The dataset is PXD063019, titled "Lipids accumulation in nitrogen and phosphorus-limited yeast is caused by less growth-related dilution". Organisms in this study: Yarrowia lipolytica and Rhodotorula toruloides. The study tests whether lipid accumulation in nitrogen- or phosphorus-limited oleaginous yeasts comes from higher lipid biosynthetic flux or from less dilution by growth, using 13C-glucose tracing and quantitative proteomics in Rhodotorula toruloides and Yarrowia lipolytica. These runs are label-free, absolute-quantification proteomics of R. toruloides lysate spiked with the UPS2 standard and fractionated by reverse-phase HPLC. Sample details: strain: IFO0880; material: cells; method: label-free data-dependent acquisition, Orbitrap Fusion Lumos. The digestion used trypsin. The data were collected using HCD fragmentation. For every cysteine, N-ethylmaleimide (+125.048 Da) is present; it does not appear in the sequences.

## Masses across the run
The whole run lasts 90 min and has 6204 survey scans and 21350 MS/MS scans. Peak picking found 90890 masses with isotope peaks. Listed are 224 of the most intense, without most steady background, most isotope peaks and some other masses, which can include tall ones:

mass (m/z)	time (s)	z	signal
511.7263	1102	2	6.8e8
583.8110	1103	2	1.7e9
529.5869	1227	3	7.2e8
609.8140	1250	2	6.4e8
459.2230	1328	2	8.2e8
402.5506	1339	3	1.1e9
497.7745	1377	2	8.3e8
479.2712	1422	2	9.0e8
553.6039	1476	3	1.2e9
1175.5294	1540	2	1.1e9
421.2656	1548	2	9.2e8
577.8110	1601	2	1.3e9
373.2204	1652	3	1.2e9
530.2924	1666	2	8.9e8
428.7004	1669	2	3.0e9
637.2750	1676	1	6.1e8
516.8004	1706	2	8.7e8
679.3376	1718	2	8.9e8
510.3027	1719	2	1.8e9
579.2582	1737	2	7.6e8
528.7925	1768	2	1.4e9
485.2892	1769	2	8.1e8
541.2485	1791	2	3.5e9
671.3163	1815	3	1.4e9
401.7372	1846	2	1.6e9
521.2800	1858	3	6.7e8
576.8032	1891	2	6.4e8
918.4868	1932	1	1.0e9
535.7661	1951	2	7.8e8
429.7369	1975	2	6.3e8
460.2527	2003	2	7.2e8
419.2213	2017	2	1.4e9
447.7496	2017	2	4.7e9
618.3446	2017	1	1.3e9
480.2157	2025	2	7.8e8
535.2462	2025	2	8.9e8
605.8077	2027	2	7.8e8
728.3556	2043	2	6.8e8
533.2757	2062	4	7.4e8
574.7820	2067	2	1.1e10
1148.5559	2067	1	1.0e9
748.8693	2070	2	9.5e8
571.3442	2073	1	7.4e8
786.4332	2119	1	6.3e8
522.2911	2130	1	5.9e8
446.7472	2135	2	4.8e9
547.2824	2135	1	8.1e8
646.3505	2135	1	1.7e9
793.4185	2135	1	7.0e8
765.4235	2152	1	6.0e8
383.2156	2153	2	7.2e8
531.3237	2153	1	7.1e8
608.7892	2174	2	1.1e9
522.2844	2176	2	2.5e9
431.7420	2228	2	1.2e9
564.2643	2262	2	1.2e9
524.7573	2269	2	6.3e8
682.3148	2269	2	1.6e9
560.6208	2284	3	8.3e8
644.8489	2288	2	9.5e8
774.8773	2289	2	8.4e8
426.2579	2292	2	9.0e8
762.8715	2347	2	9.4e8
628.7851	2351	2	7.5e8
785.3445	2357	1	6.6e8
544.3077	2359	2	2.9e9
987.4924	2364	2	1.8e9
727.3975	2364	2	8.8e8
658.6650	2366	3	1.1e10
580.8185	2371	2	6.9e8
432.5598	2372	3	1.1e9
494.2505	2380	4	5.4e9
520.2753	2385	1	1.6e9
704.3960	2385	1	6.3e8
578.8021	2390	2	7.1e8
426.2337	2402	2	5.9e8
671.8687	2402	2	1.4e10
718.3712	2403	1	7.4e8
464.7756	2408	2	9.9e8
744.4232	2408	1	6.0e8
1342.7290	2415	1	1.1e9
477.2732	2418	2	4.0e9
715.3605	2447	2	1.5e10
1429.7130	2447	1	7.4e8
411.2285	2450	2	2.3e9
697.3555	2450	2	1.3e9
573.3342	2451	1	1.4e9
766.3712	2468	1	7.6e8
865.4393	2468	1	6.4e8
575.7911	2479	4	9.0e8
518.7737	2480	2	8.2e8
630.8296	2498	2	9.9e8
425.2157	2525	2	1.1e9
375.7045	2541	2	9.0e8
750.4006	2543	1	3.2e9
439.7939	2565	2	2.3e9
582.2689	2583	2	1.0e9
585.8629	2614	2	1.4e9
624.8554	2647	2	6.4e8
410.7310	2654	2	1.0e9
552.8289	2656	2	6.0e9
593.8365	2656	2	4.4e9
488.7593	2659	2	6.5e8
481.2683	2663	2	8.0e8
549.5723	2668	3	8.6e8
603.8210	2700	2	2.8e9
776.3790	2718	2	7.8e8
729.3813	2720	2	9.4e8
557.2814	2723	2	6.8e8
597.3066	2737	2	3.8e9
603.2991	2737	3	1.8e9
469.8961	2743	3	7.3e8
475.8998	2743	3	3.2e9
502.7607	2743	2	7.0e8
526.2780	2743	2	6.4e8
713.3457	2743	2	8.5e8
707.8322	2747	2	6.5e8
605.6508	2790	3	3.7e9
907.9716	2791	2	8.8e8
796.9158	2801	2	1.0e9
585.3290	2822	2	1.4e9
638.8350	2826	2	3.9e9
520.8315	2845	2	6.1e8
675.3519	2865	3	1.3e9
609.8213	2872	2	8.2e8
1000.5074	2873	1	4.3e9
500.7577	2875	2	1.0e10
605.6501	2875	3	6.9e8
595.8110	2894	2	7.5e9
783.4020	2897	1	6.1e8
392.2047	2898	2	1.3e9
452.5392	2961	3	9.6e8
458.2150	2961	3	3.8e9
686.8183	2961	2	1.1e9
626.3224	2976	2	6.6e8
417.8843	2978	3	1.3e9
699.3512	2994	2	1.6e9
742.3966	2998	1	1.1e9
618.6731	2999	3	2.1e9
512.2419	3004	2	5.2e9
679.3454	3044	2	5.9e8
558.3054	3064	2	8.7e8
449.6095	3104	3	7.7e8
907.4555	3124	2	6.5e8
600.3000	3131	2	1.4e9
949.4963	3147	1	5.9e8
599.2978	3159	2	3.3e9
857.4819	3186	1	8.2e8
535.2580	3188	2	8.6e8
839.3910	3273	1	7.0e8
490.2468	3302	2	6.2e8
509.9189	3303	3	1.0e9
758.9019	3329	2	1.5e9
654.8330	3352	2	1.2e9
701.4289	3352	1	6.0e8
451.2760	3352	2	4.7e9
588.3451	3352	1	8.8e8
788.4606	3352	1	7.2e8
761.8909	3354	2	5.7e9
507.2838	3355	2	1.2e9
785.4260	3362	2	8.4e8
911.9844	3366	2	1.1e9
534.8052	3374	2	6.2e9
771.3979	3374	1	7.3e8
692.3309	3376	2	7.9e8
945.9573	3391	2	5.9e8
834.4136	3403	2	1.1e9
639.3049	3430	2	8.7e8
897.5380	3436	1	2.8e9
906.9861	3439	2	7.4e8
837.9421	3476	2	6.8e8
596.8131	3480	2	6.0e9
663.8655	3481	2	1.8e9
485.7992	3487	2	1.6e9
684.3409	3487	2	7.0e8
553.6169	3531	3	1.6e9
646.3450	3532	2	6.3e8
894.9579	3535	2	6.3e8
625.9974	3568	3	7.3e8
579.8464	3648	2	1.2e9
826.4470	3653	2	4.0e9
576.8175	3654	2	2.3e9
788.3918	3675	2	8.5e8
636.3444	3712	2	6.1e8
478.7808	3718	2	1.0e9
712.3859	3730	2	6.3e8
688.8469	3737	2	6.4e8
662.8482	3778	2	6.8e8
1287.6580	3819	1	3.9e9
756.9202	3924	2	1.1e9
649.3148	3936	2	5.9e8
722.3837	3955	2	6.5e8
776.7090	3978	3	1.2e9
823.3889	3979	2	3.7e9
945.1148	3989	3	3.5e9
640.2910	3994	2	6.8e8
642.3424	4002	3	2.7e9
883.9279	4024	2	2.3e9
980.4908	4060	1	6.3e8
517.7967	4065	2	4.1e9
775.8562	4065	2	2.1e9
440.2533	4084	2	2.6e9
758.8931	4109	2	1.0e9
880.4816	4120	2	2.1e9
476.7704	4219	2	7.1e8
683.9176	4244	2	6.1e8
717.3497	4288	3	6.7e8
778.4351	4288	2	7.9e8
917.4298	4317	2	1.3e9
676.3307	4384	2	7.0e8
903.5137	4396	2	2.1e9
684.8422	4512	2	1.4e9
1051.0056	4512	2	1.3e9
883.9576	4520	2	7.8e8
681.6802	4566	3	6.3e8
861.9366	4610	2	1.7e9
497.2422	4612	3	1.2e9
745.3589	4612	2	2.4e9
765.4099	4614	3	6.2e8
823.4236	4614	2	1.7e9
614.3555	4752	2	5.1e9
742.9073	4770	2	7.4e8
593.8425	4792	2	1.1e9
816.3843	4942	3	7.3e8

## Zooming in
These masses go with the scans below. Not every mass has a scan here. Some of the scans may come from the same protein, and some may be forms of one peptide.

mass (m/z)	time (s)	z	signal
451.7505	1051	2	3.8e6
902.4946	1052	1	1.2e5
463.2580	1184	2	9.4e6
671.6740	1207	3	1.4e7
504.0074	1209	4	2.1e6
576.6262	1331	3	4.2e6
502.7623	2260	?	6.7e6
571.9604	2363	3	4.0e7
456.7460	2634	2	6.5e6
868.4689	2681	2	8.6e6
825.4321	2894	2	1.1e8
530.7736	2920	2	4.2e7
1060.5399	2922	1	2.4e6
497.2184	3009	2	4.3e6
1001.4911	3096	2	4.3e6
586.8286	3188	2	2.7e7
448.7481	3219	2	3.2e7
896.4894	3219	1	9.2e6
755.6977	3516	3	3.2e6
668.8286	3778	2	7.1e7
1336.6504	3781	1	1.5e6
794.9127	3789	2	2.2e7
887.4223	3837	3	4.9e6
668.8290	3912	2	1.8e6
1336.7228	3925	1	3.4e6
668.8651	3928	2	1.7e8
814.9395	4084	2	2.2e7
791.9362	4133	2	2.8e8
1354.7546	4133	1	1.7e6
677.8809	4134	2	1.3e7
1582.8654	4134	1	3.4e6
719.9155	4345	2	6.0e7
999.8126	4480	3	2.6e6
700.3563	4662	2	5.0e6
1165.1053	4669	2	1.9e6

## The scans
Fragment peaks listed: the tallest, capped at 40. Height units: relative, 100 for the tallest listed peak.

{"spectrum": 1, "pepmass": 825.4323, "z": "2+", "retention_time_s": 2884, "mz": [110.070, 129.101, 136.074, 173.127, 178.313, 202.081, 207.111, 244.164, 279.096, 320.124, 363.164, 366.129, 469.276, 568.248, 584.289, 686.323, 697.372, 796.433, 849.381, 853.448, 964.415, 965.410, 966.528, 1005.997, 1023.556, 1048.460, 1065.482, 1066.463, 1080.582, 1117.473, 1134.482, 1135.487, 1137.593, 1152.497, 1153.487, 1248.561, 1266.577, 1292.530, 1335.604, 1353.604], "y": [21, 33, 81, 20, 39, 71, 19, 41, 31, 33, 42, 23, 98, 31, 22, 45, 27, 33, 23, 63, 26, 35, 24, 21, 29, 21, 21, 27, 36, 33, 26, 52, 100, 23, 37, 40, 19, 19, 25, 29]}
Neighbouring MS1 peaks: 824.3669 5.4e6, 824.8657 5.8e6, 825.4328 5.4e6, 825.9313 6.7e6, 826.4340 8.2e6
Best hit: GVEGGLGGGIGNNVPQPK, probability 90%
Source protein: Proteophosphoglycan ppg4 (FGENESH: predicted gene_2.624, A0A0K3C7B6)
Assignments:
m/z 129.101: a2
m/z 244.164: y2
m/z 469.276: y4
m/z 796.433: y7
m/z 853.448: y8
m/z 966.528: y9
m/z 1023.556: y10
m/z 1065.482: b13-NH3
m/z 1080.582: y11
m/z 1137.593: y12

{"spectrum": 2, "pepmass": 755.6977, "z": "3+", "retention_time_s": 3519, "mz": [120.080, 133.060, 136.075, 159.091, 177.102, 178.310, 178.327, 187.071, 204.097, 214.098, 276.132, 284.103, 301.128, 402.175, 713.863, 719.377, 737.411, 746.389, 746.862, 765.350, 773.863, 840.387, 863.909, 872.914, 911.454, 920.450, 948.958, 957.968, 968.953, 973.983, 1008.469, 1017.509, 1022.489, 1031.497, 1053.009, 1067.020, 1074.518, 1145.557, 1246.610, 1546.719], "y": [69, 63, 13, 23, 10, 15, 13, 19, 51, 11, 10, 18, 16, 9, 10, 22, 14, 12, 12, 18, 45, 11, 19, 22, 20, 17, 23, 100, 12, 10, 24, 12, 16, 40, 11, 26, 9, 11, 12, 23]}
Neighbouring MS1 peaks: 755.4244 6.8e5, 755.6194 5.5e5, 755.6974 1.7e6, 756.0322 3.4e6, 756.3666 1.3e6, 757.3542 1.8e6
Best hit: WNTAYGPPSQHHAVPTIGFAN, probability 90%
Source protein: FGENESH: predicted gene_6.347 protein (FGENESH: predicted gene_6.347, A0A0K3CCT2)
Assignments:
m/z 120.080: immonium F
m/z 133.060: y1
m/z 136.075: immonium Y
m/z 159.091: immonium W
m/z 187.071: y2-NH3
m/z 204.097: y2
m/z 284.103: b2-NH3
m/z 301.128: b2
m/z 402.175: b3
m/z 719.377: y7
m/z 765.350: b14-NH3++
m/z 773.863: b14++
m/z 863.909: b16-H2O++
m/z 872.914: b16++
m/z 920.450: b17-H2O++
m/z 948.958: b18-H2O++
m/z 957.968: b18++
m/z 973.983: y19-H2O++
m/z 1022.489: b19-H2O++
m/z 1031.497: b19++
m/z 1067.020: b20++
m/z 1546.719: b14

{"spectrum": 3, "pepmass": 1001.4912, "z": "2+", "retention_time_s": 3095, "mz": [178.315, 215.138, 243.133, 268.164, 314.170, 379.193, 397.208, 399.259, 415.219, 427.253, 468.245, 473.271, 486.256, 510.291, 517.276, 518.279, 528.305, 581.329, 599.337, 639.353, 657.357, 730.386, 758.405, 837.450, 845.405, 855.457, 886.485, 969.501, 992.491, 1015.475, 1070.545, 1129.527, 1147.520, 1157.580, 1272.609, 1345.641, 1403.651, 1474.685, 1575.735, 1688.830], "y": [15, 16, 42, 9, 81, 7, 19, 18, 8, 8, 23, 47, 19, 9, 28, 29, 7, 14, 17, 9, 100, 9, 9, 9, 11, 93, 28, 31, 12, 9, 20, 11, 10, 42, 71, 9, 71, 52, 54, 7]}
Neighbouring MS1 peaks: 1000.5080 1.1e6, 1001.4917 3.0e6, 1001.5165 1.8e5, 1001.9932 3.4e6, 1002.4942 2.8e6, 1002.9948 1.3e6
Best hit: IEALTAMDSTNPTPSPTQK, probability 99%
Source protein: ATP-NAD kinase-like domain-containing protein (FGENESH: predicted gene_12.289, A0A0K3CMT6)
Assignments:
m/z 215.138: a2
m/z 243.133: b2
m/z 314.170: b3
m/z 399.259: a4
m/z 415.219: internal EALT
m/z 427.253: b4
m/z 473.271: y4
m/z 510.291: b5-H2O
m/z 528.305: b5
m/z 581.329: b6-H2O
m/z 599.337: b6
m/z 639.353: y6-H2O
m/z 657.357: y6
m/z 730.386: b7
m/z 758.405: y7
m/z 837.450: y8-H2O
m/z 845.405: b8
m/z 855.457: y8
m/z 969.501: y9
m/z 992.491: precursor-H2O++
m/z 1015.475: b10-H2O
m/z 1070.545: y10
m/z 1129.527: b11-H2O
m/z 1147.520: b11
m/z 1157.580: y11
m/z 1272.609: y12
m/z 1345.641: b13
m/z 1403.651: y13
m/z 1474.685: y14
m/z 1575.735: y15
m/z 1688.830: y16

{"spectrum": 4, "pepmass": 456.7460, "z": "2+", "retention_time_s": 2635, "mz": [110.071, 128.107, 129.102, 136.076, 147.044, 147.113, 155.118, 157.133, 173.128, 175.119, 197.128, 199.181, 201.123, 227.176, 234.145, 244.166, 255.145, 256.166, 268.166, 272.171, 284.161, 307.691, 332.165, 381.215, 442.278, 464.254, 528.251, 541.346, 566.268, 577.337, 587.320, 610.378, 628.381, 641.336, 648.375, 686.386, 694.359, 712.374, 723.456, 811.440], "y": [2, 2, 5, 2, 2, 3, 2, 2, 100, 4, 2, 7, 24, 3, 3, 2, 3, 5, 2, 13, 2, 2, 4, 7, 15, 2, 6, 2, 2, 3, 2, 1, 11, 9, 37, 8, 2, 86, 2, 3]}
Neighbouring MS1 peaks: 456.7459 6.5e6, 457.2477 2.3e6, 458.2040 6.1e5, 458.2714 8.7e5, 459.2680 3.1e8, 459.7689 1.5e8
Best hit: TVALM[+15.9949]FSK, probability 99%
Source protein: ornithine carbamoyltransferase (AAT19DRAFT_13302, A0A2T0AE55)
Assignments:
m/z 129.102: y1-H2O
m/z 147.113: y1
m/z 173.128: a2
m/z 201.123: b2
m/z 234.145: y2
m/z 244.166: a3
m/z 332.165: internal ALM[+15.9949]
m/z 381.215: y3
m/z 464.254: y4-CH4SO
m/z 528.251: y4
m/z 577.337: y5-CH4SO
m/z 641.336: y5
m/z 648.375: y6-CH4SO
m/z 694.359: y6-H2O
m/z 712.374: y6
m/z 811.440: y7

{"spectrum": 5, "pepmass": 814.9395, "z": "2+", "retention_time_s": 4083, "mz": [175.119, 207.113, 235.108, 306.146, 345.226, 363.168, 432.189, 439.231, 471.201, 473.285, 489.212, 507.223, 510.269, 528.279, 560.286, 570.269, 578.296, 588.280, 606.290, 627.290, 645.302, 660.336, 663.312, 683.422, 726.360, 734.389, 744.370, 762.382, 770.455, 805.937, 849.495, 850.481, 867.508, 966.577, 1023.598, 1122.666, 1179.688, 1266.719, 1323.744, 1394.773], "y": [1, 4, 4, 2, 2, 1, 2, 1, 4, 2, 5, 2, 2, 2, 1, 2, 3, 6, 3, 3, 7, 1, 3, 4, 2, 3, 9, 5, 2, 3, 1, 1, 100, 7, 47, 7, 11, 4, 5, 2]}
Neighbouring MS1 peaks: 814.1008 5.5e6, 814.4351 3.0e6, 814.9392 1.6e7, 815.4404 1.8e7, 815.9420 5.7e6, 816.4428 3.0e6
Best hit: SFAGSGVGVPSPLGAGIR, probability 99%
Source protein: BY PROTMAP: gi|342320005|gb|EGU11949.1| Proteophosphoglycan 5 [Rhodotorula glutinis ATCC 204091] (FGENESH: predicted gene_9.50, A0A0K3CIU0)
Assignments:
m/z 175.119: y1
m/z 207.113: a2
m/z 235.108: b2
m/z 306.146: b3
m/z 345.226: y3
m/z 363.168: b4
m/z 432.189: b5-H2O
m/z 473.285: y5
m/z 489.212: b6-H2O
m/z 507.223: b6
m/z 578.296: a7
m/z 588.280: b7-H2O
m/z 606.290: b7
m/z 645.302: b8-H2O
m/z 663.312: b8
m/z 683.422: y7
m/z 734.389: a9
m/z 744.370: b9-H2O
m/z 762.382: b9
m/z 770.455: y8
m/z 805.937: precursor-H2O++
m/z 849.495: y9-H2O
m/z 850.481: y9-NH3
m/z 867.508: y9
m/z 966.577: y10
m/z 1023.598: y11
m/z 1122.666: y12
m/z 1179.688: y13
m/z 1266.719: y14
m/z 1323.744: y15
m/z 1394.773: y16

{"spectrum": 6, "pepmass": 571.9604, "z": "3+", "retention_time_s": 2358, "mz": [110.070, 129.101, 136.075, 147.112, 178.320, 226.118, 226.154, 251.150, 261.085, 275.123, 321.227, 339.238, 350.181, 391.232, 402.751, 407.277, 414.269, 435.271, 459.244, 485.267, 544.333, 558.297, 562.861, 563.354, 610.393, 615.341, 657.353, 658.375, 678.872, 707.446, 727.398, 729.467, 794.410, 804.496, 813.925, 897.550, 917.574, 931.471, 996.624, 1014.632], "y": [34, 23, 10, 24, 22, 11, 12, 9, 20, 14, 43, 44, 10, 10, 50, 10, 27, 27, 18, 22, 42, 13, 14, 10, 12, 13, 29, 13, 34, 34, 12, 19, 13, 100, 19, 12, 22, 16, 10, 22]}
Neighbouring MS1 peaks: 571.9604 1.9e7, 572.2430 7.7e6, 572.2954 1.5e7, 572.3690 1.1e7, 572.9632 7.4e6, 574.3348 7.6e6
Best hit: no confident match
Several fragments fit a peptide of similar m/z: KPLPPPVPAVK (2+, m/z 571.87): y1 147.112, b2 226.154, b3 339.238, y4 414.269, y6 610.393, y7 707.446, b7 729.467, y8 804.496, b9 897.550, b10 996.624, y10 1014.632

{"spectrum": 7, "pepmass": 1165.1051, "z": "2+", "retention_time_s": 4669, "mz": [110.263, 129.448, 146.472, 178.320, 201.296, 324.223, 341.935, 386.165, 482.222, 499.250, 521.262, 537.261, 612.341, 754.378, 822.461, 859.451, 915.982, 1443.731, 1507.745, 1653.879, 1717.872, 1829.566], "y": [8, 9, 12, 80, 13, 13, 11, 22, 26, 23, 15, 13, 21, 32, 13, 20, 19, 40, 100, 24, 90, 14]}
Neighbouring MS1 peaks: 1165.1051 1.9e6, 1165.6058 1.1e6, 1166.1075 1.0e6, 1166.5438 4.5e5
Best hit: IDGNVLPIPM[+15.9949]ATTEGALVASTSR, probability 60%
Source protein: 3-hydroxy-3-methylglutaryl coenzyme A reductase (AAT19DRAFT_9574, A0A2T0A2L5), if the peptide is right
Assignments:
m/z 386.165: internal DGNV
m/z 482.222: b5-NH3
m/z 499.250: b5
m/z 521.262: y5
m/z 612.341: b6
m/z 754.378: y15++
m/z 822.461: b8
m/z 859.451: y17++
m/z 915.982: y18++
m/z 1507.745: y15
m/z 1653.879: y17-CH4SO
m/z 1717.872: y17

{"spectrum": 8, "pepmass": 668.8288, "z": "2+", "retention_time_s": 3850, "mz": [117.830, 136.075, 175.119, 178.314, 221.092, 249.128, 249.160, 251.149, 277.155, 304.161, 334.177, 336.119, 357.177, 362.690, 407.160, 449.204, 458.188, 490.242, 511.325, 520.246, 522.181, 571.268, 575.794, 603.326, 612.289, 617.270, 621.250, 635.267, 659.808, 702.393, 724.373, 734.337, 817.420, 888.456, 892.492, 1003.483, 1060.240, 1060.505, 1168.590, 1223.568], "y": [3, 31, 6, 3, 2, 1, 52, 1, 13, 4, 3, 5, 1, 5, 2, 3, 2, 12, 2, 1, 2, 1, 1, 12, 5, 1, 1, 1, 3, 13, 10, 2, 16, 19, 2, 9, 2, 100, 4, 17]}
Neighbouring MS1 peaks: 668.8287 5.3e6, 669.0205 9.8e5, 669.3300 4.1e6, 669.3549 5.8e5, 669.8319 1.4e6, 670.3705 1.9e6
Best hit: LYGDADVIWER, probability 99%
Source protein: CTP synthase (AAT19DRAFT_16475, A0A2T0A3H6)
Assignments:
m/z 136.075: immonium Y
m/z 175.119: y1
m/z 221.092: internal YG
m/z 249.160: a2
m/z 277.155: b2
m/z 304.161: y2
m/z 334.177: b3
m/z 336.119: internal YGD
m/z 449.204: b4
m/z 490.242: y3
m/z 603.326: y4
m/z 612.289: y10++
m/z 635.267: b6
m/z 702.393: y5
m/z 734.337: b7
m/z 817.420: y6
m/z 888.456: y7
m/z 1003.483: y8
m/z 1060.505: y9
m/z 1223.568: y10

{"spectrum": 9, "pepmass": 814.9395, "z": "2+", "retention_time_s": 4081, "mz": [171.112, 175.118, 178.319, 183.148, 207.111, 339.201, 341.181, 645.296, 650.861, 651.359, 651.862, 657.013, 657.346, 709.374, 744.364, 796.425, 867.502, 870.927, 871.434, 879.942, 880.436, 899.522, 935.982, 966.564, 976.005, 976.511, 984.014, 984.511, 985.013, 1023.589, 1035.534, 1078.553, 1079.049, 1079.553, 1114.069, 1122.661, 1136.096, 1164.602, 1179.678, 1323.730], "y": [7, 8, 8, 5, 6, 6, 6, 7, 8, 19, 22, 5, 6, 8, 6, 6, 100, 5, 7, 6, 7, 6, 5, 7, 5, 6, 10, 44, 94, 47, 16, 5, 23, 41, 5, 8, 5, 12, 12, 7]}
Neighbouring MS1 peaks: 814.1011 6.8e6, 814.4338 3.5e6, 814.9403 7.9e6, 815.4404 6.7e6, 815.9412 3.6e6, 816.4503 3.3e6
Same precursor as scan 5 and at about the same time. Shared peaks include that scan's y1, y9, y10, y11, y12, y13 and y15.
Best hit: SFAGSGVGVPSPLGAGIR, probability 90%
Source protein: BY PROTMAP: gi|342320005|gb|EGU11949.1| Proteophosphoglycan 5 [Rhodotorula glutinis ATCC 204091] (FGENESH: predicted gene_9.50, A0A0K3CIU0)
Assignments:
m/z 175.118: y1
m/z 207.111: a2
m/z 339.201: internal PLGA
m/z 341.181: internal GVPS
m/z 645.296: b8-H2O
m/z 744.364: b9-H2O
m/z 867.502: y9
m/z 966.564: y10
m/z 1023.589: y11
m/z 1122.661: y12
m/z 1179.678: y13
m/z 1323.730: y15

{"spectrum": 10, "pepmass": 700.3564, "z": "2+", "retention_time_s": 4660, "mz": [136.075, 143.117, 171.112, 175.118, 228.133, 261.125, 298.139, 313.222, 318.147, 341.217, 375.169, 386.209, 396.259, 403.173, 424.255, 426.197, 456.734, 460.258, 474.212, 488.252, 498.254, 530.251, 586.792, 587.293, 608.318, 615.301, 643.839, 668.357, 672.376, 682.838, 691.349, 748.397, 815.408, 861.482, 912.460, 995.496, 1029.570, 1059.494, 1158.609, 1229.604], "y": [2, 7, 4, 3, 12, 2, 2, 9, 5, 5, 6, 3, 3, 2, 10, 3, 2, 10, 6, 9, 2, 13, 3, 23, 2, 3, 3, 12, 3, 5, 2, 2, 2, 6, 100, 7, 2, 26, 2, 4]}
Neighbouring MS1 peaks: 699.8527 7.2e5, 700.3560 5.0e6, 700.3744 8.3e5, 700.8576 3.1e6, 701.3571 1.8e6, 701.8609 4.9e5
Best hit: GLGLM[+15.9949]PDLIACR, probability 99%
Source protein: CTP synthase (AAT19DRAFT_16475, A0A2T0A3H6)
Assignments:
m/z 143.117: a2
m/z 171.112: b2
m/z 175.118: y1
m/z 228.133: b3
m/z 261.125: internal LM[+15.9949]
m/z 313.222: a4
m/z 318.147: internal GLM[+15.9949]
m/z 341.217: b4
m/z 403.173: y2
m/z 424.255: b5-CH4SO
m/z 456.734: y7++
m/z 460.258: a5
m/z 474.212: y3
m/z 488.252: b5
m/z 498.254: y8-CH4SO++
m/z 530.251: y8++
m/z 586.792: y9++
m/z 587.293: y4
m/z 615.301: y10++
m/z 668.357: precursor-CH4SO++
m/z 691.349: precursor-H2O++
m/z 815.408: y6
m/z 912.460: y7
m/z 995.496: y8-CH4SO
m/z 1059.494: y8
m/z 1229.604: y10

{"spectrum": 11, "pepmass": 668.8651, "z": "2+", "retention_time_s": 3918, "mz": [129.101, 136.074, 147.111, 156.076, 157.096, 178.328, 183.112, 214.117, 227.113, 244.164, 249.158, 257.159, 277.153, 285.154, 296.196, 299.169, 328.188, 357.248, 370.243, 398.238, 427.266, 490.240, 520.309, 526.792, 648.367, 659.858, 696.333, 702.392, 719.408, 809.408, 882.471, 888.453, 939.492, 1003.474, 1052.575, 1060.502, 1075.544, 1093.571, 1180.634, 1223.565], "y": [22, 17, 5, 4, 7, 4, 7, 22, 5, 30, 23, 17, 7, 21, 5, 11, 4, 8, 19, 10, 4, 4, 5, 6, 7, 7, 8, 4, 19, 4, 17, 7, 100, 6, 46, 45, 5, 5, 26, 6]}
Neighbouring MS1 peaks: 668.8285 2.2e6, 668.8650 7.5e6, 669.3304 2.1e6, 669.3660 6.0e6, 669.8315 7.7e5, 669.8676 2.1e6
Best hit: GVGALGYAQYLPK, probability 99%
Source protein: Proteophosphoglycan ppg4 (FGENESH: predicted gene_2.624, A0A0K3C7B6)
Assignments:
m/z 129.101: a2
m/z 136.074: immonium Y
m/z 147.111: y1
m/z 157.096: b2
m/z 214.117: b3
m/z 244.164: y2
m/z 257.159: a4
m/z 285.154: b4
m/z 299.169: internal GALG
m/z 357.248: y3
m/z 370.243: a5
m/z 398.238: b5
m/z 520.309: y4
m/z 526.792: y9++
m/z 648.367: y5
m/z 659.858: precursor-H2O++
m/z 702.392: y6-NH3
m/z 719.408: y6
m/z 882.471: y7
m/z 939.492: y8
m/z 1052.575: y9
m/z 1075.544: b11-H2O
m/z 1093.571: b11
m/z 1180.634: y11
Likely interfering peptide: LYGDADVIWER (2+, m/z 668.83): b2 277.153, y3 490.240, y7 888.453, y8 1003.474, y9 1060.502, y10 1223.565

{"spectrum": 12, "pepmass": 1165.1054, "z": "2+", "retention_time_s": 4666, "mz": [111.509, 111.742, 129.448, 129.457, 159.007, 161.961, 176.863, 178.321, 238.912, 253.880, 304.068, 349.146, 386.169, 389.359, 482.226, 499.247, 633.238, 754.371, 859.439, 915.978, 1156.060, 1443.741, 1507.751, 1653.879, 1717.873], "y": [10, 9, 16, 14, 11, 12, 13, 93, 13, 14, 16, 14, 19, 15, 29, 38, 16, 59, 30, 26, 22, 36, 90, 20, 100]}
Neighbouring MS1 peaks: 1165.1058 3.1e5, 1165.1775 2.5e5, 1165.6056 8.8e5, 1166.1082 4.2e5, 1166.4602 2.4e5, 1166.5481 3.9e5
Best hit: IDGNVLPIPM[+15.9949]ATTEGALVASTSR, probability 60%
Source protein: 3-hydroxy-3-methylglutaryl coenzyme A reductase (AAT19DRAFT_9574, A0A2T0A2L5), if the peptide is right
Assignments:
m/z 482.226: b5-NH3
m/z 499.247: b5
m/z 754.371: y15++
m/z 859.439: y17++
m/z 915.978: y18++
m/z 1443.741: y15-CH4SO
m/z 1507.751: y15
m/z 1653.879: y17-CH4SO
m/z 1717.873: y17

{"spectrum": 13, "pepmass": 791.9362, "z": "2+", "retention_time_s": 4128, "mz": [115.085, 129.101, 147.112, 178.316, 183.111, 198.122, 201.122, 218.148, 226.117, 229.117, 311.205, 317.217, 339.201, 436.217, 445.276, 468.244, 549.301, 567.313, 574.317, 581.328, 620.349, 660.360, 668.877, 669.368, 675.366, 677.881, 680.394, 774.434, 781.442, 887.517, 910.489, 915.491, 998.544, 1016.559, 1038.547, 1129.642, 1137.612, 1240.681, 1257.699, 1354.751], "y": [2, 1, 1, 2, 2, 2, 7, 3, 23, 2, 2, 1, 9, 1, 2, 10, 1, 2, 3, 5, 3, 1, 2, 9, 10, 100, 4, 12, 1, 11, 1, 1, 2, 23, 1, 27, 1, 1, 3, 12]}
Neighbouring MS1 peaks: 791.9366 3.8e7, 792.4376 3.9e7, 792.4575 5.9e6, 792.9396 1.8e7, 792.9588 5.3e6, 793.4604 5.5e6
Best hit: EVPQIELVTEQVAK, probability 99%
Source protein: CTP synthase (AAT19DRAFT_16475, A0A2T0A3H6)
Assignments:
m/z 129.101: y1-H2O
m/z 147.112: y1
m/z 198.122: internal PQ-CO
m/z 201.122: a2
m/z 218.148: y2
m/z 226.117: internal PQ
m/z 229.117: b2
m/z 317.217: y3
m/z 339.201: internal PQI
m/z 436.217: b4-H2O
m/z 445.276: y4
m/z 468.244: internal PQIE
m/z 549.301: b5-H2O
m/z 567.313: b5
m/z 574.317: y5
m/z 581.328: internal PQIEL
m/z 620.349: y11-H2O++
m/z 668.877: y12-H2O++
m/z 669.368: y12-NH3++
m/z 675.366: y6
m/z 677.881: y12++
m/z 680.394: internal PQIELV
m/z 774.434: y7
m/z 887.517: y8
m/z 998.544: y9-H2O
m/z 1016.559: y9
m/z 1129.642: y10
m/z 1240.681: y11-NH3
m/z 1257.699: y11
m/z 1354.751: y12

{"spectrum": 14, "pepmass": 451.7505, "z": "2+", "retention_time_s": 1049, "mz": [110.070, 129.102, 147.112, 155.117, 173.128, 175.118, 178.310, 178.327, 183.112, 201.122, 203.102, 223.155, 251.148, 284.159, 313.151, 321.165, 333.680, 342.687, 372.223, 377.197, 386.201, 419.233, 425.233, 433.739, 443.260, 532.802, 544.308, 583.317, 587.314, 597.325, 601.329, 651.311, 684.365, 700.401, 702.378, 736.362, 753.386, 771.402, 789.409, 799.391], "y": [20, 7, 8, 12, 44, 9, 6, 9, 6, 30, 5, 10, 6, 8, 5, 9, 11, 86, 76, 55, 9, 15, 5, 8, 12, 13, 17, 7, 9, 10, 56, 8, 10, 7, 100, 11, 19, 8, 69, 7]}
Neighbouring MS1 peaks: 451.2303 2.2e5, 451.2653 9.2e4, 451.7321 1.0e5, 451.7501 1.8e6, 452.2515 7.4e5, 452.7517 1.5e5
Best hit: LSTGTAPGAK, probability 99%
Source protein: 3-hydroxy-3-methylglutaryl coenzyme A reductase (AAT19DRAFT_9574, A0A2T0A2L5)
Assignments:
m/z 129.102: y1-H2O
m/z 147.112: y1
m/z 173.128: a2
m/z 183.112: b2-H2O
m/z 201.122: b2
m/z 284.159: b3-H2O
m/z 342.687: y8-H2O++
m/z 372.223: y4
m/z 386.201: y9-H2O++
m/z 443.260: y5
m/z 544.308: y6
m/z 583.317: y7-H2O
m/z 601.329: y7
m/z 684.365: y8-H2O
m/z 702.378: y8
m/z 771.402: y9-H2O
m/z 789.409: y9

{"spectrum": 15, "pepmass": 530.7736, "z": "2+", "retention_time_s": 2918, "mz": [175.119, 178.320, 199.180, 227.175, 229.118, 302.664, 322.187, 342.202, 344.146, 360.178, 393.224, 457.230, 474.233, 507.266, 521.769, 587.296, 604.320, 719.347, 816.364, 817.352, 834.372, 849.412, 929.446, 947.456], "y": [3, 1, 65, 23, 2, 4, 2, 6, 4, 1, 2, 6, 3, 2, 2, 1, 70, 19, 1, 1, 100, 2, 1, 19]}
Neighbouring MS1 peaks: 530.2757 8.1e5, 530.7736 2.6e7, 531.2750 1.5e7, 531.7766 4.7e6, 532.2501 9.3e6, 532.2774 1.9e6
Best hit: LLDDPNAFR, probability 99%
Source protein: 3-hydroxy-3-methylglutaryl coenzyme A reductase (AAT19DRAFT_9574, A0A2T0A2L5)
Assignments:
m/z 175.119: y1
m/z 199.180: a2
m/z 227.175: b2
m/z 229.118: internal LD
m/z 302.664: y5++
m/z 322.187: y2
m/z 342.202: b3
m/z 344.146: internal LDD
m/z 360.178: y6++
m/z 393.224: y3
m/z 457.230: b4
m/z 474.233: y8++
m/z 507.266: y4
m/z 521.769: precursor-H2O++
m/z 587.296: y5-NH3
m/z 604.320: y5
m/z 719.347: y6
m/z 816.364: y7-H2O
m/z 817.352: y7-NH3
m/z 834.372: y7
m/z 929.446: y8-H2O
m/z 947.456: y8

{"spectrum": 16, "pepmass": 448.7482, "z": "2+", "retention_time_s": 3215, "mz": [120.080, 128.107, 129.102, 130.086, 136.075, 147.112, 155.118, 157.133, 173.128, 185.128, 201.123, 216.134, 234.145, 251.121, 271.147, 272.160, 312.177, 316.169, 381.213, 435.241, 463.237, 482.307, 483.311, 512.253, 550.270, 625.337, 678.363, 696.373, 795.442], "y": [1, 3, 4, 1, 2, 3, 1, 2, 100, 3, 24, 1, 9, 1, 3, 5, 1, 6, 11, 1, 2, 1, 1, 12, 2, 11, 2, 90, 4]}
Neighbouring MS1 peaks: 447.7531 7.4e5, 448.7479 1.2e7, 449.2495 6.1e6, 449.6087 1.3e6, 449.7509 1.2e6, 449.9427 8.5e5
Against scan 4, this peptide measures about 16.00 Da lighter. Shared peaks include that scan's b2, y1, y2 and y3. Moved by the same mass: scan 4's y4 to 512.253, y5 to 625.337, y6 to 696.373, y7 to 795.442.
Best hit: TVALMFSK, probability 99%
Source protein: ornithine carbamoyltransferase (AAT19DRAFT_13302, A0A2T0AE55)
Assignments:
m/z 120.080: immonium F
m/z 129.102: y1-H2O
m/z 130.086: y1-NH3
m/z 147.112: y1
m/z 157.133: internal AL-CO
m/z 173.128: a2
m/z 185.128: internal AL
m/z 201.123: b2
m/z 216.134: y2-H2O
m/z 234.145: y2
m/z 272.160: b3
m/z 316.169: internal ALM
m/z 381.213: y3
m/z 463.237: internal ALMF
m/z 512.253: y4
m/z 625.337: y5
m/z 678.363: y6-H2O
m/z 696.373: y6
m/z 795.442: y7

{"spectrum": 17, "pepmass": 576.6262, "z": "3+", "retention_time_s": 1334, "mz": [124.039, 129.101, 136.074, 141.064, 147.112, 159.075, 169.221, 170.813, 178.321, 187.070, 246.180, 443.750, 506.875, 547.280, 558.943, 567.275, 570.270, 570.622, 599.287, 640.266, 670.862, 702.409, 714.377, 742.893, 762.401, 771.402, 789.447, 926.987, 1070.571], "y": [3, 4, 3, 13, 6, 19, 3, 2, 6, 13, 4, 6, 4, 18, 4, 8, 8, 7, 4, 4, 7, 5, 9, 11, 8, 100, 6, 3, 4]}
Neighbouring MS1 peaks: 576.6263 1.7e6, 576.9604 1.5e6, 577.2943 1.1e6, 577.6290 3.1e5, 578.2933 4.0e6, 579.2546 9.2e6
Best hit: GEGGSNRPSPSGSGGVVVK, probability 99%
Source protein: BY PROTMAP: gi|472582757|gb|EMS20428.1| copper-fist transcription factor [Rhodosporidium toruloides NP11] gi|647402012|emb|CDR48319.1| RHTO0S17e01112g1_1 [Rhodosporidium toruloides] (FGENESH: predicted gene_13.103, A0A0K3CNZ5)
Assignments:
m/z 129.101: y1-H2O
m/z 147.112: y1
m/z 159.075: a2
m/z 187.070: b2
m/z 246.180: y2
m/z 443.750: y10++
m/z 570.622: precursor-H2O+++
m/z 670.862: y14++
m/z 702.409: y8
m/z 714.377: y15++
m/z 742.893: y16++
m/z 762.401: y17-H2O++
m/z 771.402: y17++
m/z 789.447: y9
m/z 1070.571: y12

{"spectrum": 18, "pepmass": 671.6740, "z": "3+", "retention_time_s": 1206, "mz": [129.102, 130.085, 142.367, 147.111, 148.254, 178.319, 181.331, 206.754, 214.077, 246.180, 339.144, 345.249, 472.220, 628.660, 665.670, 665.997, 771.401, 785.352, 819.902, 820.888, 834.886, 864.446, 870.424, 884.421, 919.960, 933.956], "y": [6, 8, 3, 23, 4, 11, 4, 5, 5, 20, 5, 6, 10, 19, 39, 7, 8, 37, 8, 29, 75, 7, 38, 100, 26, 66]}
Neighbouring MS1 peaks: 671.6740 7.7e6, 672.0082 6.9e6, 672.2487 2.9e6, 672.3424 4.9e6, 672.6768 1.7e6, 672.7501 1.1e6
Compared with scan 17, this peptide measures about 285.14 Da heavier. Recurring here: scan 17's y1, y2 and y17++. Moved by the same mass: scan 17's b2 to 472.220 (b4 here).
Best hit: ERGEGGSNRPSPSGSGGVVVK, probability 90%
Source protein: BY PROTMAP: gi|472582757|gb|EMS20428.1| copper-fist transcription factor [Rhodosporidium toruloides NP11] gi|647402012|emb|CDR48319.1| RHTO0S17e01112g1_1 [Rhodosporidium toruloides] (FGENESH: predicted gene_13.103, A0A0K3CNZ5)
Assignments:
m/z 129.102: y1-H2O
m/z 130.085: y1-NH3
m/z 147.111: y1
m/z 246.180: y2
m/z 345.249: y3
m/z 472.220: b4
m/z 628.660: y20+++
m/z 665.670: precursor-H2O+++
m/z 665.997: precursor-NH3+++
m/z 771.401: y17++
m/z 785.352: b17++
m/z 834.886: b18++
m/z 864.446: y19++
m/z 884.421: b19++
m/z 933.956: b20++

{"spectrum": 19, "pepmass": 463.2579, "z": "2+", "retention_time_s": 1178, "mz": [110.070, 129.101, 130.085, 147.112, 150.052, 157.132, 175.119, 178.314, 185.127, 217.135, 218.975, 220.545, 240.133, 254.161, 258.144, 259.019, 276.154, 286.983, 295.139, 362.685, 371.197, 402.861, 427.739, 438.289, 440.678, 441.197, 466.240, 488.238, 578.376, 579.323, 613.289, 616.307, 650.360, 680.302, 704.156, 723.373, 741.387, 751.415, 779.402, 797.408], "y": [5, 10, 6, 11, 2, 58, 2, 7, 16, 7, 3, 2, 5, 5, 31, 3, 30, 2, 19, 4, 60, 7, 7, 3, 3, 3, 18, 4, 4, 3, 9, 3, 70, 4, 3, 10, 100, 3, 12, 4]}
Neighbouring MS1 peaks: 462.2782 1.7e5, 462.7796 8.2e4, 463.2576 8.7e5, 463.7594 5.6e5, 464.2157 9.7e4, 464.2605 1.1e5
Best hit: ALPRPDEK, probability 70%
Source protein: Nop domain-containing protein (AAT19DRAFT_10163, A0A2S9ZZW9), if the peptide is right
Assignments:
m/z 129.101: y1-H2O
m/z 130.085: y1-NH3
m/z 147.112: y1
m/z 157.132: a2
m/z 185.127: b2
m/z 254.161: internal PR
m/z 258.144: y2-H2O
m/z 276.154: y2
m/z 362.685: y6-NH3++
m/z 371.197: y6++
m/z 427.739: y7++
m/z 466.240: internal PRPD
m/z 488.238: y4
m/z 650.360: b6
m/z 723.373: y6-H2O
m/z 741.387: y6
m/z 779.402: b7

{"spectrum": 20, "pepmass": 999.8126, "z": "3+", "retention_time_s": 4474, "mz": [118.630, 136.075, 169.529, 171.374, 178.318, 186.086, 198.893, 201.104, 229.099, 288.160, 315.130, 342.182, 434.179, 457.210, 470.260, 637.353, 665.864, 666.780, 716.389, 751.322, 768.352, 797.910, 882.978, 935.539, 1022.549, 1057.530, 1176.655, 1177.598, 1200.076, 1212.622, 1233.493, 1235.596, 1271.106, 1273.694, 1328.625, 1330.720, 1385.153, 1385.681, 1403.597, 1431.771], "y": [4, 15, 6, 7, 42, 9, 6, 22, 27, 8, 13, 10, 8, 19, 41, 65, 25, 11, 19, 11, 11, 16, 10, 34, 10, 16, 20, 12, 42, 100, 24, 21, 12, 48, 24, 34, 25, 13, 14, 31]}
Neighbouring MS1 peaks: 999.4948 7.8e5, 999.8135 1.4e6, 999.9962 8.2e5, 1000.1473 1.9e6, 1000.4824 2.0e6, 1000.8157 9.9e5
Best hit: PMLDAAGCAYDVAYTGPPGSPTHAVALAR, probability 90%
Source protein: ATP-NAD kinase-like domain-containing protein (FGENESH: predicted gene_12.289, A0A0K3CMT6)
Assignments:
m/z 136.075: immonium Y
m/z 201.104: a2
m/z 229.099: b2
m/z 315.130: internal DAAG
m/z 342.182: b3
m/z 457.210: b4
m/z 637.353: y13++
m/z 665.864: y14++
m/z 716.389: y15++
m/z 797.910: y16++
m/z 882.978: y18++
m/z 935.539: y9
m/z 1057.530: y21++
m/z 1176.655: y12
m/z 1200.076: y23++
m/z 1233.493: b11
m/z 1235.596: y24++
m/z 1271.106: y25++
m/z 1273.694: y13
m/z 1328.625: y26++
m/z 1330.720: y14
m/z 1385.153: y27++
m/z 1403.597: b13
m/z 1431.771: y15

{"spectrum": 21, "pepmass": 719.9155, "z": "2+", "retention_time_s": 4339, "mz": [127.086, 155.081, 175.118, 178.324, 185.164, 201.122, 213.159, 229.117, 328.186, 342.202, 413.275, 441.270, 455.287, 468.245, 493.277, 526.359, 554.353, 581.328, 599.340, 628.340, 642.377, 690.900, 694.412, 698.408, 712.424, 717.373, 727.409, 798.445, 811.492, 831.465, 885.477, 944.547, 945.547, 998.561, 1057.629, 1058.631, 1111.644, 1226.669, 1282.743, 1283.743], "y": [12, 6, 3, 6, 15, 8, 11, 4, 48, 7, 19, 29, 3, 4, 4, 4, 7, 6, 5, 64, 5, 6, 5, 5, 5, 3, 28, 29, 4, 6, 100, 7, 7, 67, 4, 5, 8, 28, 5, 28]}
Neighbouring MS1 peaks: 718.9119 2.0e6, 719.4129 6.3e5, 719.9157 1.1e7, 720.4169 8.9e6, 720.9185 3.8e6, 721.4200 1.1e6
Best hit: LVDIISAVPQEVR, probability 99%
Source protein: Elongator complex protein 3 (FGENESH: predicted gene_7.82, A0A0K3CKV5)
Assignments:
m/z 175.118: y1
m/z 185.164: a2
m/z 201.122: internal IS
m/z 213.159: b2
m/z 229.117: internal DI
m/z 328.186: b3
m/z 342.202: internal DII
m/z 413.275: a4
m/z 441.270: b4
m/z 526.359: a5
m/z 554.353: b5
m/z 628.340: y5
m/z 694.412: b7-H2O
m/z 712.424: b7
m/z 727.409: y6
m/z 798.445: y7
m/z 811.492: b8
m/z 885.477: y8
m/z 998.561: y9
m/z 1111.644: y10
m/z 1226.669: y11

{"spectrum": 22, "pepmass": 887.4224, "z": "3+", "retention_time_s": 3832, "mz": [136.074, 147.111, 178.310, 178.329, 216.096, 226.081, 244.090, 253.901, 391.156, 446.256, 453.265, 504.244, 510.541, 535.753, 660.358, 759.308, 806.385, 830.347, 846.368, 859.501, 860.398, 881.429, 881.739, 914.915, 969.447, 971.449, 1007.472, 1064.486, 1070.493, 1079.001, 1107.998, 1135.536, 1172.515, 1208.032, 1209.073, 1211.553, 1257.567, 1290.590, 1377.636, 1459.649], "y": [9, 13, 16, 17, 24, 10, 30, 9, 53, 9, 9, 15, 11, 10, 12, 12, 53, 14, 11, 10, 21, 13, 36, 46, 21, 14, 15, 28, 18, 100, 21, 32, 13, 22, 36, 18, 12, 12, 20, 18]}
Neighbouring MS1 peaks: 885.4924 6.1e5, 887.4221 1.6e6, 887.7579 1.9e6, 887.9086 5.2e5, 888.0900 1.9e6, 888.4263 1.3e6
Best hit: NEFISQLHNSLSGYTGHDVDEAVK, probability 99%
Source protein: Elongator complex protein 3 (FGENESH: predicted gene_7.82, A0A0K3CKV5)
Assignments:
m/z 136.074: immonium Y
m/z 147.111: y1
m/z 216.096: a2
m/z 226.081: b2-H2O
m/z 244.090: b2
m/z 391.156: b3
m/z 446.256: y4
m/z 504.244: b4
m/z 535.753: y10++
m/z 660.358: y6
m/z 806.385: y22+++
m/z 881.739: precursor-NH3+++
m/z 914.915: y17++
m/z 969.447: y9
m/z 971.449: y18++
m/z 1070.493: y10
m/z 1079.001: y20++
m/z 1107.998: b20++
m/z 1135.536: y21++
m/z 1172.515: b21++
m/z 1208.032: b22++
m/z 1209.073: y22++
m/z 1257.567: b23++
m/z 1290.590: y12

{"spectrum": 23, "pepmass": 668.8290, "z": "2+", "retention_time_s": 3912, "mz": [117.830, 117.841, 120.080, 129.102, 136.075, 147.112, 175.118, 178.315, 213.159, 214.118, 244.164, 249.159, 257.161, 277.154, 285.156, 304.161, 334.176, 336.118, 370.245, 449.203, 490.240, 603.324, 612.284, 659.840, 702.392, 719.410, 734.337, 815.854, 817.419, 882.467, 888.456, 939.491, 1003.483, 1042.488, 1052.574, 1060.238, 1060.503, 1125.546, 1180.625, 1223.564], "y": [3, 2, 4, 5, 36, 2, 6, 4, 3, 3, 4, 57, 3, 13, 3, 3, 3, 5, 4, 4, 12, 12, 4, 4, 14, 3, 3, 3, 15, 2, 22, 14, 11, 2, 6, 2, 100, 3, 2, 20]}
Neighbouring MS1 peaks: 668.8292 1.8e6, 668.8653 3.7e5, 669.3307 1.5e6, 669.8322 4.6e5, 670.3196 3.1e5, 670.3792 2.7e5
The same precursor as scan 8. Recurring here: scan 8's y4, y5, y6, y7, y8, y9, y10 and y10++.
Best hit: LYGDADVIWER, probability 99%
Source protein: CTP synthase (AAT19DRAFT_16475, A0A2T0A3H6)
Assignments:
m/z 136.075: immonium Y
m/z 175.118: y1
m/z 213.159: internal VI
m/z 249.159: a2
m/z 277.154: b2
m/z 304.161: y2
m/z 334.176: b3
m/z 336.118: internal YGD
m/z 449.203: b4
m/z 490.240: y3
m/z 603.324: y4
m/z 612.284: y10++
m/z 702.392: y5
m/z 734.337: b7
m/z 817.419: y6
m/z 888.456: y7
m/z 1003.483: y8
m/z 1042.488: y9-H2O
m/z 1060.503: y9
m/z 1223.564: y10
Likely interfering peptide: GVGALGYAQYLPK (2+, m/z 668.87): y1 147.112, b3 214.118, y2 244.164, b4 285.156, y6 719.410, y7 882.467, y8 939.491, y9 1052.574

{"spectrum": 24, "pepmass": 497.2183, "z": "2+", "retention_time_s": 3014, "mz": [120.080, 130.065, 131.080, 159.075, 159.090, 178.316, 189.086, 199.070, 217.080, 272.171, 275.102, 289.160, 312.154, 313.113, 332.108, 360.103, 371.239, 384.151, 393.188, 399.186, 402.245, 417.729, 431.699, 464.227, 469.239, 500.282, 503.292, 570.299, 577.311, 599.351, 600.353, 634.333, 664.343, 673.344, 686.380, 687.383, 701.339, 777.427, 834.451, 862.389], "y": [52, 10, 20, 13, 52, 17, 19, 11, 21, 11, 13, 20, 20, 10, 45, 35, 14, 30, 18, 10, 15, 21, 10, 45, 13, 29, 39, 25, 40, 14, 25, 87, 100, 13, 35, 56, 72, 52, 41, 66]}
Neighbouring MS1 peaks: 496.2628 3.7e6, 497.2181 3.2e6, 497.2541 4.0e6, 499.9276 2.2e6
Best hit: MCMTLGGR, probability 99%
Source protein: Proteophosphoglycan ppg4 (FGENESH: predicted gene_2.624, A0A0K3C7B6)
Assignments:
m/z 289.160: y3
m/z 332.108: a2
m/z 360.103: b2
m/z 402.245: y4
m/z 431.699: y7++
m/z 503.292: y5
m/z 634.333: y6
m/z 862.389: y7
Likely interfering peptide: DTLSLAMSR (2+, m/z 497.25): b2 217.080, y3 393.188, y4 464.227, y5 577.311, y6 664.343, y7 777.427

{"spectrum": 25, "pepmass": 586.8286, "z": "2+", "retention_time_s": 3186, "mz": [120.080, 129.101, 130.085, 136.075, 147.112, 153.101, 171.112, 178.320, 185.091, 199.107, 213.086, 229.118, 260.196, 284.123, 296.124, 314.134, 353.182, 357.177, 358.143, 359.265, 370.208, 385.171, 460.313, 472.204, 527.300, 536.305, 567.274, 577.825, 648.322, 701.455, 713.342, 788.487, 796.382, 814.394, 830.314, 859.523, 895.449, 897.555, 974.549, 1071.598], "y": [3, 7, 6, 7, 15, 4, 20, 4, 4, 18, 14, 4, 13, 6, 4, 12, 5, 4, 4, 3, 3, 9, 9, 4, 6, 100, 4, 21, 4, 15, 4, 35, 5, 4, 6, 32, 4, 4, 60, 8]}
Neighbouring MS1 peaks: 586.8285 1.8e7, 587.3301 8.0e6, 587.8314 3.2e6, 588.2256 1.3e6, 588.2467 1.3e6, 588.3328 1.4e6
Best hit: TPDASLQTVLK, probability 99%
Source protein: FGENESH: predicted gene_6.347 protein (FGENESH: predicted gene_6.347, A0A0K3CCT2)
Assignments:
m/z 129.101: y1-H2O
m/z 130.085: y1-NH3
m/z 147.112: y1
m/z 171.112: a2
m/z 185.091: internal PD-CO
m/z 199.107: b2
m/z 213.086: internal PD
m/z 260.196: y2
m/z 284.123: internal PDA
m/z 296.124: b3-H2O
m/z 314.134: b3
m/z 357.177: a4
m/z 359.265: y3
m/z 385.171: b4
m/z 460.313: y4
m/z 472.204: b5
m/z 527.300: y10-H2O++
m/z 536.305: y10++
m/z 567.274: b6-H2O
m/z 577.825: precursor-H2O++
m/z 701.455: y6
m/z 713.342: b7
m/z 788.487: y7
m/z 796.382: b8-H2O
m/z 814.394: b8
m/z 859.523: y8
m/z 895.449: b9-H2O
m/z 974.549: y9
m/z 1071.598: y10

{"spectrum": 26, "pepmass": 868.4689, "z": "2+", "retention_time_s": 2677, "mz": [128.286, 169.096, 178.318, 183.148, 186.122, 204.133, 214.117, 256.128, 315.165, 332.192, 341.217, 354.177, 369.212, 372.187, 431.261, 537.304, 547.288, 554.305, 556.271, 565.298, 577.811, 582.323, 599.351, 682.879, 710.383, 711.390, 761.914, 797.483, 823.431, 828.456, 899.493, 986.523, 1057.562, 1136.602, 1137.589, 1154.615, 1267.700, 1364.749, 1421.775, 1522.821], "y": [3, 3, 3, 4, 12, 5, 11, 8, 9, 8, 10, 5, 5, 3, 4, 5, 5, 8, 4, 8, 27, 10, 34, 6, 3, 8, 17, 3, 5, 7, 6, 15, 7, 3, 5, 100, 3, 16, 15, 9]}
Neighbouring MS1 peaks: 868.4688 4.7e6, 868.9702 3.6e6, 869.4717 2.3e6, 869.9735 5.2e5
Best hit: NVTGPLPASATQPAVQGK, probability 99%
Source protein: Tyrosine aminotransferase (AAT19DRAFT_16065, A0A2T0A5M2)
Assignments:
m/z 169.096: internal PA
m/z 186.122: a2
m/z 204.133: y2
m/z 214.117: b2
m/z 256.128: internal TGP
m/z 315.165: b3
m/z 332.192: y3
m/z 354.177: b4-H2O
m/z 369.212: internal TGPL
m/z 372.187: b4
m/z 431.261: y4
m/z 537.304: internal PLPASA
m/z 556.271: internal PASATQ
m/z 565.298: b6-NH3
m/z 577.811: y12++
m/z 582.323: b6
m/z 599.351: y6
m/z 682.879: y14++
m/z 710.383: y7-NH3
m/z 711.390: y15++
m/z 761.914: y16++
m/z 828.456: y8
m/z 899.493: y9
m/z 986.523: y10
m/z 1057.562: y11
m/z 1136.602: y12-H2O
m/z 1137.589: b12
m/z 1154.615: y12
m/z 1267.700: y13
m/z 1364.749: y14
m/z 1421.775: y15
m/z 1522.821: y16

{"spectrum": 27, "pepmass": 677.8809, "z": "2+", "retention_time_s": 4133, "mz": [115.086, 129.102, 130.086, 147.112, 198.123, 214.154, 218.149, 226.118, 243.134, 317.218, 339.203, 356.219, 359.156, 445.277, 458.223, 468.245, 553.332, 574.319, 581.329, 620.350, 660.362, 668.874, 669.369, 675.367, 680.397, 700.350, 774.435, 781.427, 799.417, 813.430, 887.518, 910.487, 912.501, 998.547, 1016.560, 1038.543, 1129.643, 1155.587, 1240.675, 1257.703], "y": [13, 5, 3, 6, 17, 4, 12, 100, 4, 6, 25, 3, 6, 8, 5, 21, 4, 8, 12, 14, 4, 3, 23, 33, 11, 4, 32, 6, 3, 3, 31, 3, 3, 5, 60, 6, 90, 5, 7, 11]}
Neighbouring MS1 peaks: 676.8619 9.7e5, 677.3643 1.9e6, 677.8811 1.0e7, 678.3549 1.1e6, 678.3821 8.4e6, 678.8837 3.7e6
Against scan 13, this peptide measures about 228.11 Da lighter. The two peak together, so the shorter may have broken off the longer in the ion source. Recurring here: that scan's y4, y5, y6, y7, y8, y9, y10 and y11. Moved by the same mass: scan 13's b5 to 339.203 (b3 here).
Best hit: PQIELVTEQVAK, probability 99%
Source protein: CTP synthase (AAT19DRAFT_16475, A0A2T0A3H6)
Assignments:
m/z 129.102: y1-H2O
m/z 130.086: y1-NH3
m/z 147.112: y1
m/z 198.123: a2
m/z 218.149: y2
m/z 226.118: b2
m/z 243.134: internal IE
m/z 317.218: y3
m/z 339.203: b3
m/z 356.219: internal IEL
m/z 359.156: internal TEQ
m/z 445.277: y4
m/z 458.223: internal VTEQ
m/z 468.245: b4
m/z 553.332: a5
m/z 574.319: y5
m/z 581.329: b5
m/z 620.350: y11-H2O++
m/z 668.874: precursor-H2O++
m/z 669.369: precursor-NH3++
m/z 675.367: y6
m/z 680.397: b6
m/z 774.435: y7
m/z 887.518: y8
m/z 910.487: b8
m/z 998.547: y9-H2O
m/z 1016.560: y9
m/z 1038.543: b9
m/z 1129.643: y10
m/z 1240.675: y11-NH3
m/z 1257.703: y11

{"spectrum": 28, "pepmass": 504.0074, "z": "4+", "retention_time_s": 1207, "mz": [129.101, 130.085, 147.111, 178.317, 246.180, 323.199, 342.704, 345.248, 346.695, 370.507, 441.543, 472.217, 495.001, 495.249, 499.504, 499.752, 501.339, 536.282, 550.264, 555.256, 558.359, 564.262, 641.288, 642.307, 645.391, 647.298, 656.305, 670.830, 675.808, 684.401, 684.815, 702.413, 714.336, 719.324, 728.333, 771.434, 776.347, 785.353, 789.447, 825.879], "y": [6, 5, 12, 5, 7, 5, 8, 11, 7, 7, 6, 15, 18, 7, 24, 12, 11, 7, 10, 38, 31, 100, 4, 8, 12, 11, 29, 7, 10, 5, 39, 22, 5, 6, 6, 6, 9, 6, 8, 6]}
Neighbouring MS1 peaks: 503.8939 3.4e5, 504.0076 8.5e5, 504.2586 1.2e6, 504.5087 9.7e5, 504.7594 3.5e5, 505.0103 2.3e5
Same neutral mass as scan 18, at another charge and at about the same time. The peaks in common include that scan's b4, b17++, y1, y2 and y3.
Best hit: ERGEGGSNRPSPSGSGGVVVK, probability 99%
Source protein: BY PROTMAP: gi|472582757|gb|EMS20428.1| copper-fist transcription factor [Rhodosporidium toruloides NP11] gi|647402012|emb|CDR48319.1| RHTO0S17e01112g1_1 [Rhodosporidium toruloides] (FGENESH: predicted gene_13.103, A0A0K3CNZ5)
Assignments:
m/z 129.101: y1-H2O
m/z 130.085: y1-NH3
m/z 147.111: y1
m/z 246.180: y2
m/z 323.199: y7++
m/z 342.704: y8-H2O++
m/z 345.248: y3
m/z 472.217: b4
m/z 499.504: precursor-H2O++++
m/z 499.752: precursor-NH3++++
m/z 501.339: y5
m/z 555.256: b11-H2O++
m/z 558.359: y6
m/z 564.262: b11++
m/z 645.391: y7
m/z 647.298: b13-H2O++
m/z 656.305: b13++
m/z 675.808: b14-H2O++
m/z 684.401: y8-H2O
m/z 684.815: b14++
m/z 702.413: y8
m/z 719.324: b15-H2O++
m/z 728.333: b15++
m/z 771.434: y9-H2O
m/z 776.347: b17-H2O++
m/z 785.353: b17++
m/z 789.447: y9
m/z 825.879: b18-H2O++

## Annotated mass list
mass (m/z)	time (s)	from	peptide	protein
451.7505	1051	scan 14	LSTGTAPGAK	3-hydroxy-3-methylglutaryl coenzyme A reductase (A0A2T0A2L5)
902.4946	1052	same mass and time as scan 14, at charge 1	LSTGTAPGAK	3-hydroxy-3-methylglutaryl coenzyme A reductase (A0A2T0A2L5)
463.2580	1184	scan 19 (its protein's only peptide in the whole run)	ALPRPDEK (uncertain)	Nop domain-containing protein (A0A2S9ZZW9), if the peptide is right (rests on one peptide)
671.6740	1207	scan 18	ERGEGGSNRPSPSGSGGVVVK	BY PROTMAP: gi|472582757|gb|EMS20428.1| copper-fist transcription factor [Rhodosporidium toruloides NP11] gi|647402012|emb|CDR48319.1| RHTO0S17e01112g1_1 [Rhodosporidium toruloides] (A0A0K3CNZ5)
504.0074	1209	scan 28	ERGEGGSNRPSPSGSGGVVVK	BY PROTMAP: gi|472582757|gb|EMS20428.1| copper-fist transcription factor [Rhodosporidium toruloides NP11] gi|647402012|emb|CDR48319.1| RHTO0S17e01112g1_1 [Rhodosporidium toruloides] (A0A0K3CNZ5)
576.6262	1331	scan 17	GEGGSNRPSPSGSGGVVVK	BY PROTMAP: gi|472582757|gb|EMS20428.1| copper-fist transcription factor [Rhodosporidium toruloides NP11] gi|647402012|emb|CDR48319.1| RHTO0S17e01112g1_1 [Rhodosporidium toruloides] (A0A0K3CNZ5)
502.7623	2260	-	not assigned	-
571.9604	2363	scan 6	not assigned	-
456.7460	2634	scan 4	TVALM[+15.9949]FSK	ornithine carbamoyltransferase (A0A2T0AE55)
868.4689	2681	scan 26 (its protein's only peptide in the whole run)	NVTGPLPASATQPAVQGK	Tyrosine aminotransferase (A0A2T0A5M2) (rests on one peptide)
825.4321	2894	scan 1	GVEGGLGGGIGNNVPQPK	Proteophosphoglycan ppg4 (A0A0K3C7B6)
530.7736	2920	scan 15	LLDDPNAFR	3-hydroxy-3-methylglutaryl coenzyme A reductase (A0A2T0A2L5)
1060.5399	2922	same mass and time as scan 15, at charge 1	LLDDPNAFR	3-hydroxy-3-methylglutaryl coenzyme A reductase (A0A2T0A2L5)
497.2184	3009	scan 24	MCMTLGGR	Proteophosphoglycan ppg4 (A0A0K3C7B6)
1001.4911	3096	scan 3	IEALTAMDSTNPTPSPTQK	ATP-NAD kinase-like domain-containing protein (A0A0K3CMT6)
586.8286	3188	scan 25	TPDASLQTVLK	FGENESH: predicted gene_6.347 protein (A0A0K3CCT2)
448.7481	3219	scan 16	TVALMFSK	ornithine carbamoyltransferase (A0A2T0AE55)
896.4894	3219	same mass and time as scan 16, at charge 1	TVALMFSK	ornithine carbamoyltransferase (A0A2T0AE55)
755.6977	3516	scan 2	WNTAYGPPSQHHAVPTIGFAN	FGENESH: predicted gene_6.347 protein (A0A0K3CCT2)
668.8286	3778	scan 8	LYGDADVIWER	CTP synthase (A0A2T0A3H6)
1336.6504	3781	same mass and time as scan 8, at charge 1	LYGDADVIWER	CTP synthase (A0A2T0A3H6)
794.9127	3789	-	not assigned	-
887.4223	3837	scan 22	NEFISQLHNSLSGYTGHDVDEAVK	Elongator complex protein 3 (A0A0K3CKV5)
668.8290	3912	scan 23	LYGDADVIWER	CTP synthase (A0A2T0A3H6)
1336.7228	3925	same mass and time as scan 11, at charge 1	GVGALGYAQYLPK	Proteophosphoglycan ppg4 (A0A0K3C7B6)
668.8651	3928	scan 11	GVGALGYAQYLPK	Proteophosphoglycan ppg4 (A0A0K3C7B6)
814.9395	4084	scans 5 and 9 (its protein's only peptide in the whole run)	SFAGSGVGVPSPLGAGIR	BY PROTMAP: gi|342320005|gb|EGU11949.1| Proteophosphoglycan 5 [Rhodotorula glutinis ATCC 204091] (A0A0K3CIU0) (rests on one peptide)
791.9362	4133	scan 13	EVPQIELVTEQVAK	CTP synthase (A0A2T0A3H6)
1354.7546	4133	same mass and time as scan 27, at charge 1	PQIELVTEQVAK	CTP synthase (A0A2T0A3H6)
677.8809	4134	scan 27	PQIELVTEQVAK	CTP synthase (A0A2T0A3H6)
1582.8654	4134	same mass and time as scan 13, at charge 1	EVPQIELVTEQVAK	CTP synthase (A0A2T0A3H6)
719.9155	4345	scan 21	LVDIISAVPQEVR	Elongator complex protein 3 (A0A0K3CKV5)
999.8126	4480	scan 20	PMLDAAGCAYDVAYTGPPGSPTHAVALAR	ATP-NAD kinase-like domain-containing protein (A0A0K3CMT6)
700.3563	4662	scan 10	GLGLM[+15.9949]PDLIACR	CTP synthase (A0A2T0A3H6)
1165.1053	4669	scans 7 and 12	IDGNVLPIPM[+15.9949]ATTEGALVASTSR (uncertain)	3-hydroxy-3-methylglutaryl coenzyme A reductase (A0A2T0A2L5), if the peptide is right

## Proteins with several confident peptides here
- Scans 1, 11 and 24: 3 peptides of Proteophosphoglycan ppg4 (FGENESH: predicted gene_2.624, A0A0K3C7B6). These scans cover residues 751-763, 777-784 and 927-944 of its 955 residues.
- Scans 2 and 25: 2 peptides of FGENESH: predicted gene_6.347 protein (FGENESH: predicted gene_6.347, A0A0K3CCT2). These scans cover residues 967-977 and 1084-1104 of its 1510 residues.
- Scans 3 and 20: 2 peptides of ATP-NAD kinase-like domain-containing protein (FGENESH: predicted gene_12.289, A0A0K3CMT6). These scans cover residues 179-207 and 474-492 of its 582 residues.
- Scans 8, 10, 13, 23 and 27: 4 peptides of CTP synthase (AAT19DRAFT_16475, A0A2T0A3H6). These scans cover residues 204-215, 474-484 and 583-596 of its 600 residues.
- Scans 14 and 15: 2 peptides of 3-hydroxy-3-methylglutaryl coenzyme A reductase (AAT19DRAFT_9574, A0A2T0A2L5). These scans cover residues 487-495 and 522-531 of its 1313 residues. Scans 7 and 12 may belong here too.
- Scans 17, 18 and 28: 2 peptides of BY PROTMAP: gi|472582757|gb|EMS20428.1| copper-fist transcription factor [Rhodosporidium toruloides NP11] gi|647402012|emb|CDR48319.1| RHTO0S17e01112g1_1 [Rhodosporidium toruloides] (FGENESH: predicted gene_13.103, A0A0K3CNZ5). These scans cover residues 197-217 of its 813 residues.
- Scans 21 and 22: 2 peptides of Elongator complex protein 3 (FGENESH: predicted gene_7.82, A0A0K3CKV5). These scans cover residues 55-67 and 181-204 of its 556 residues.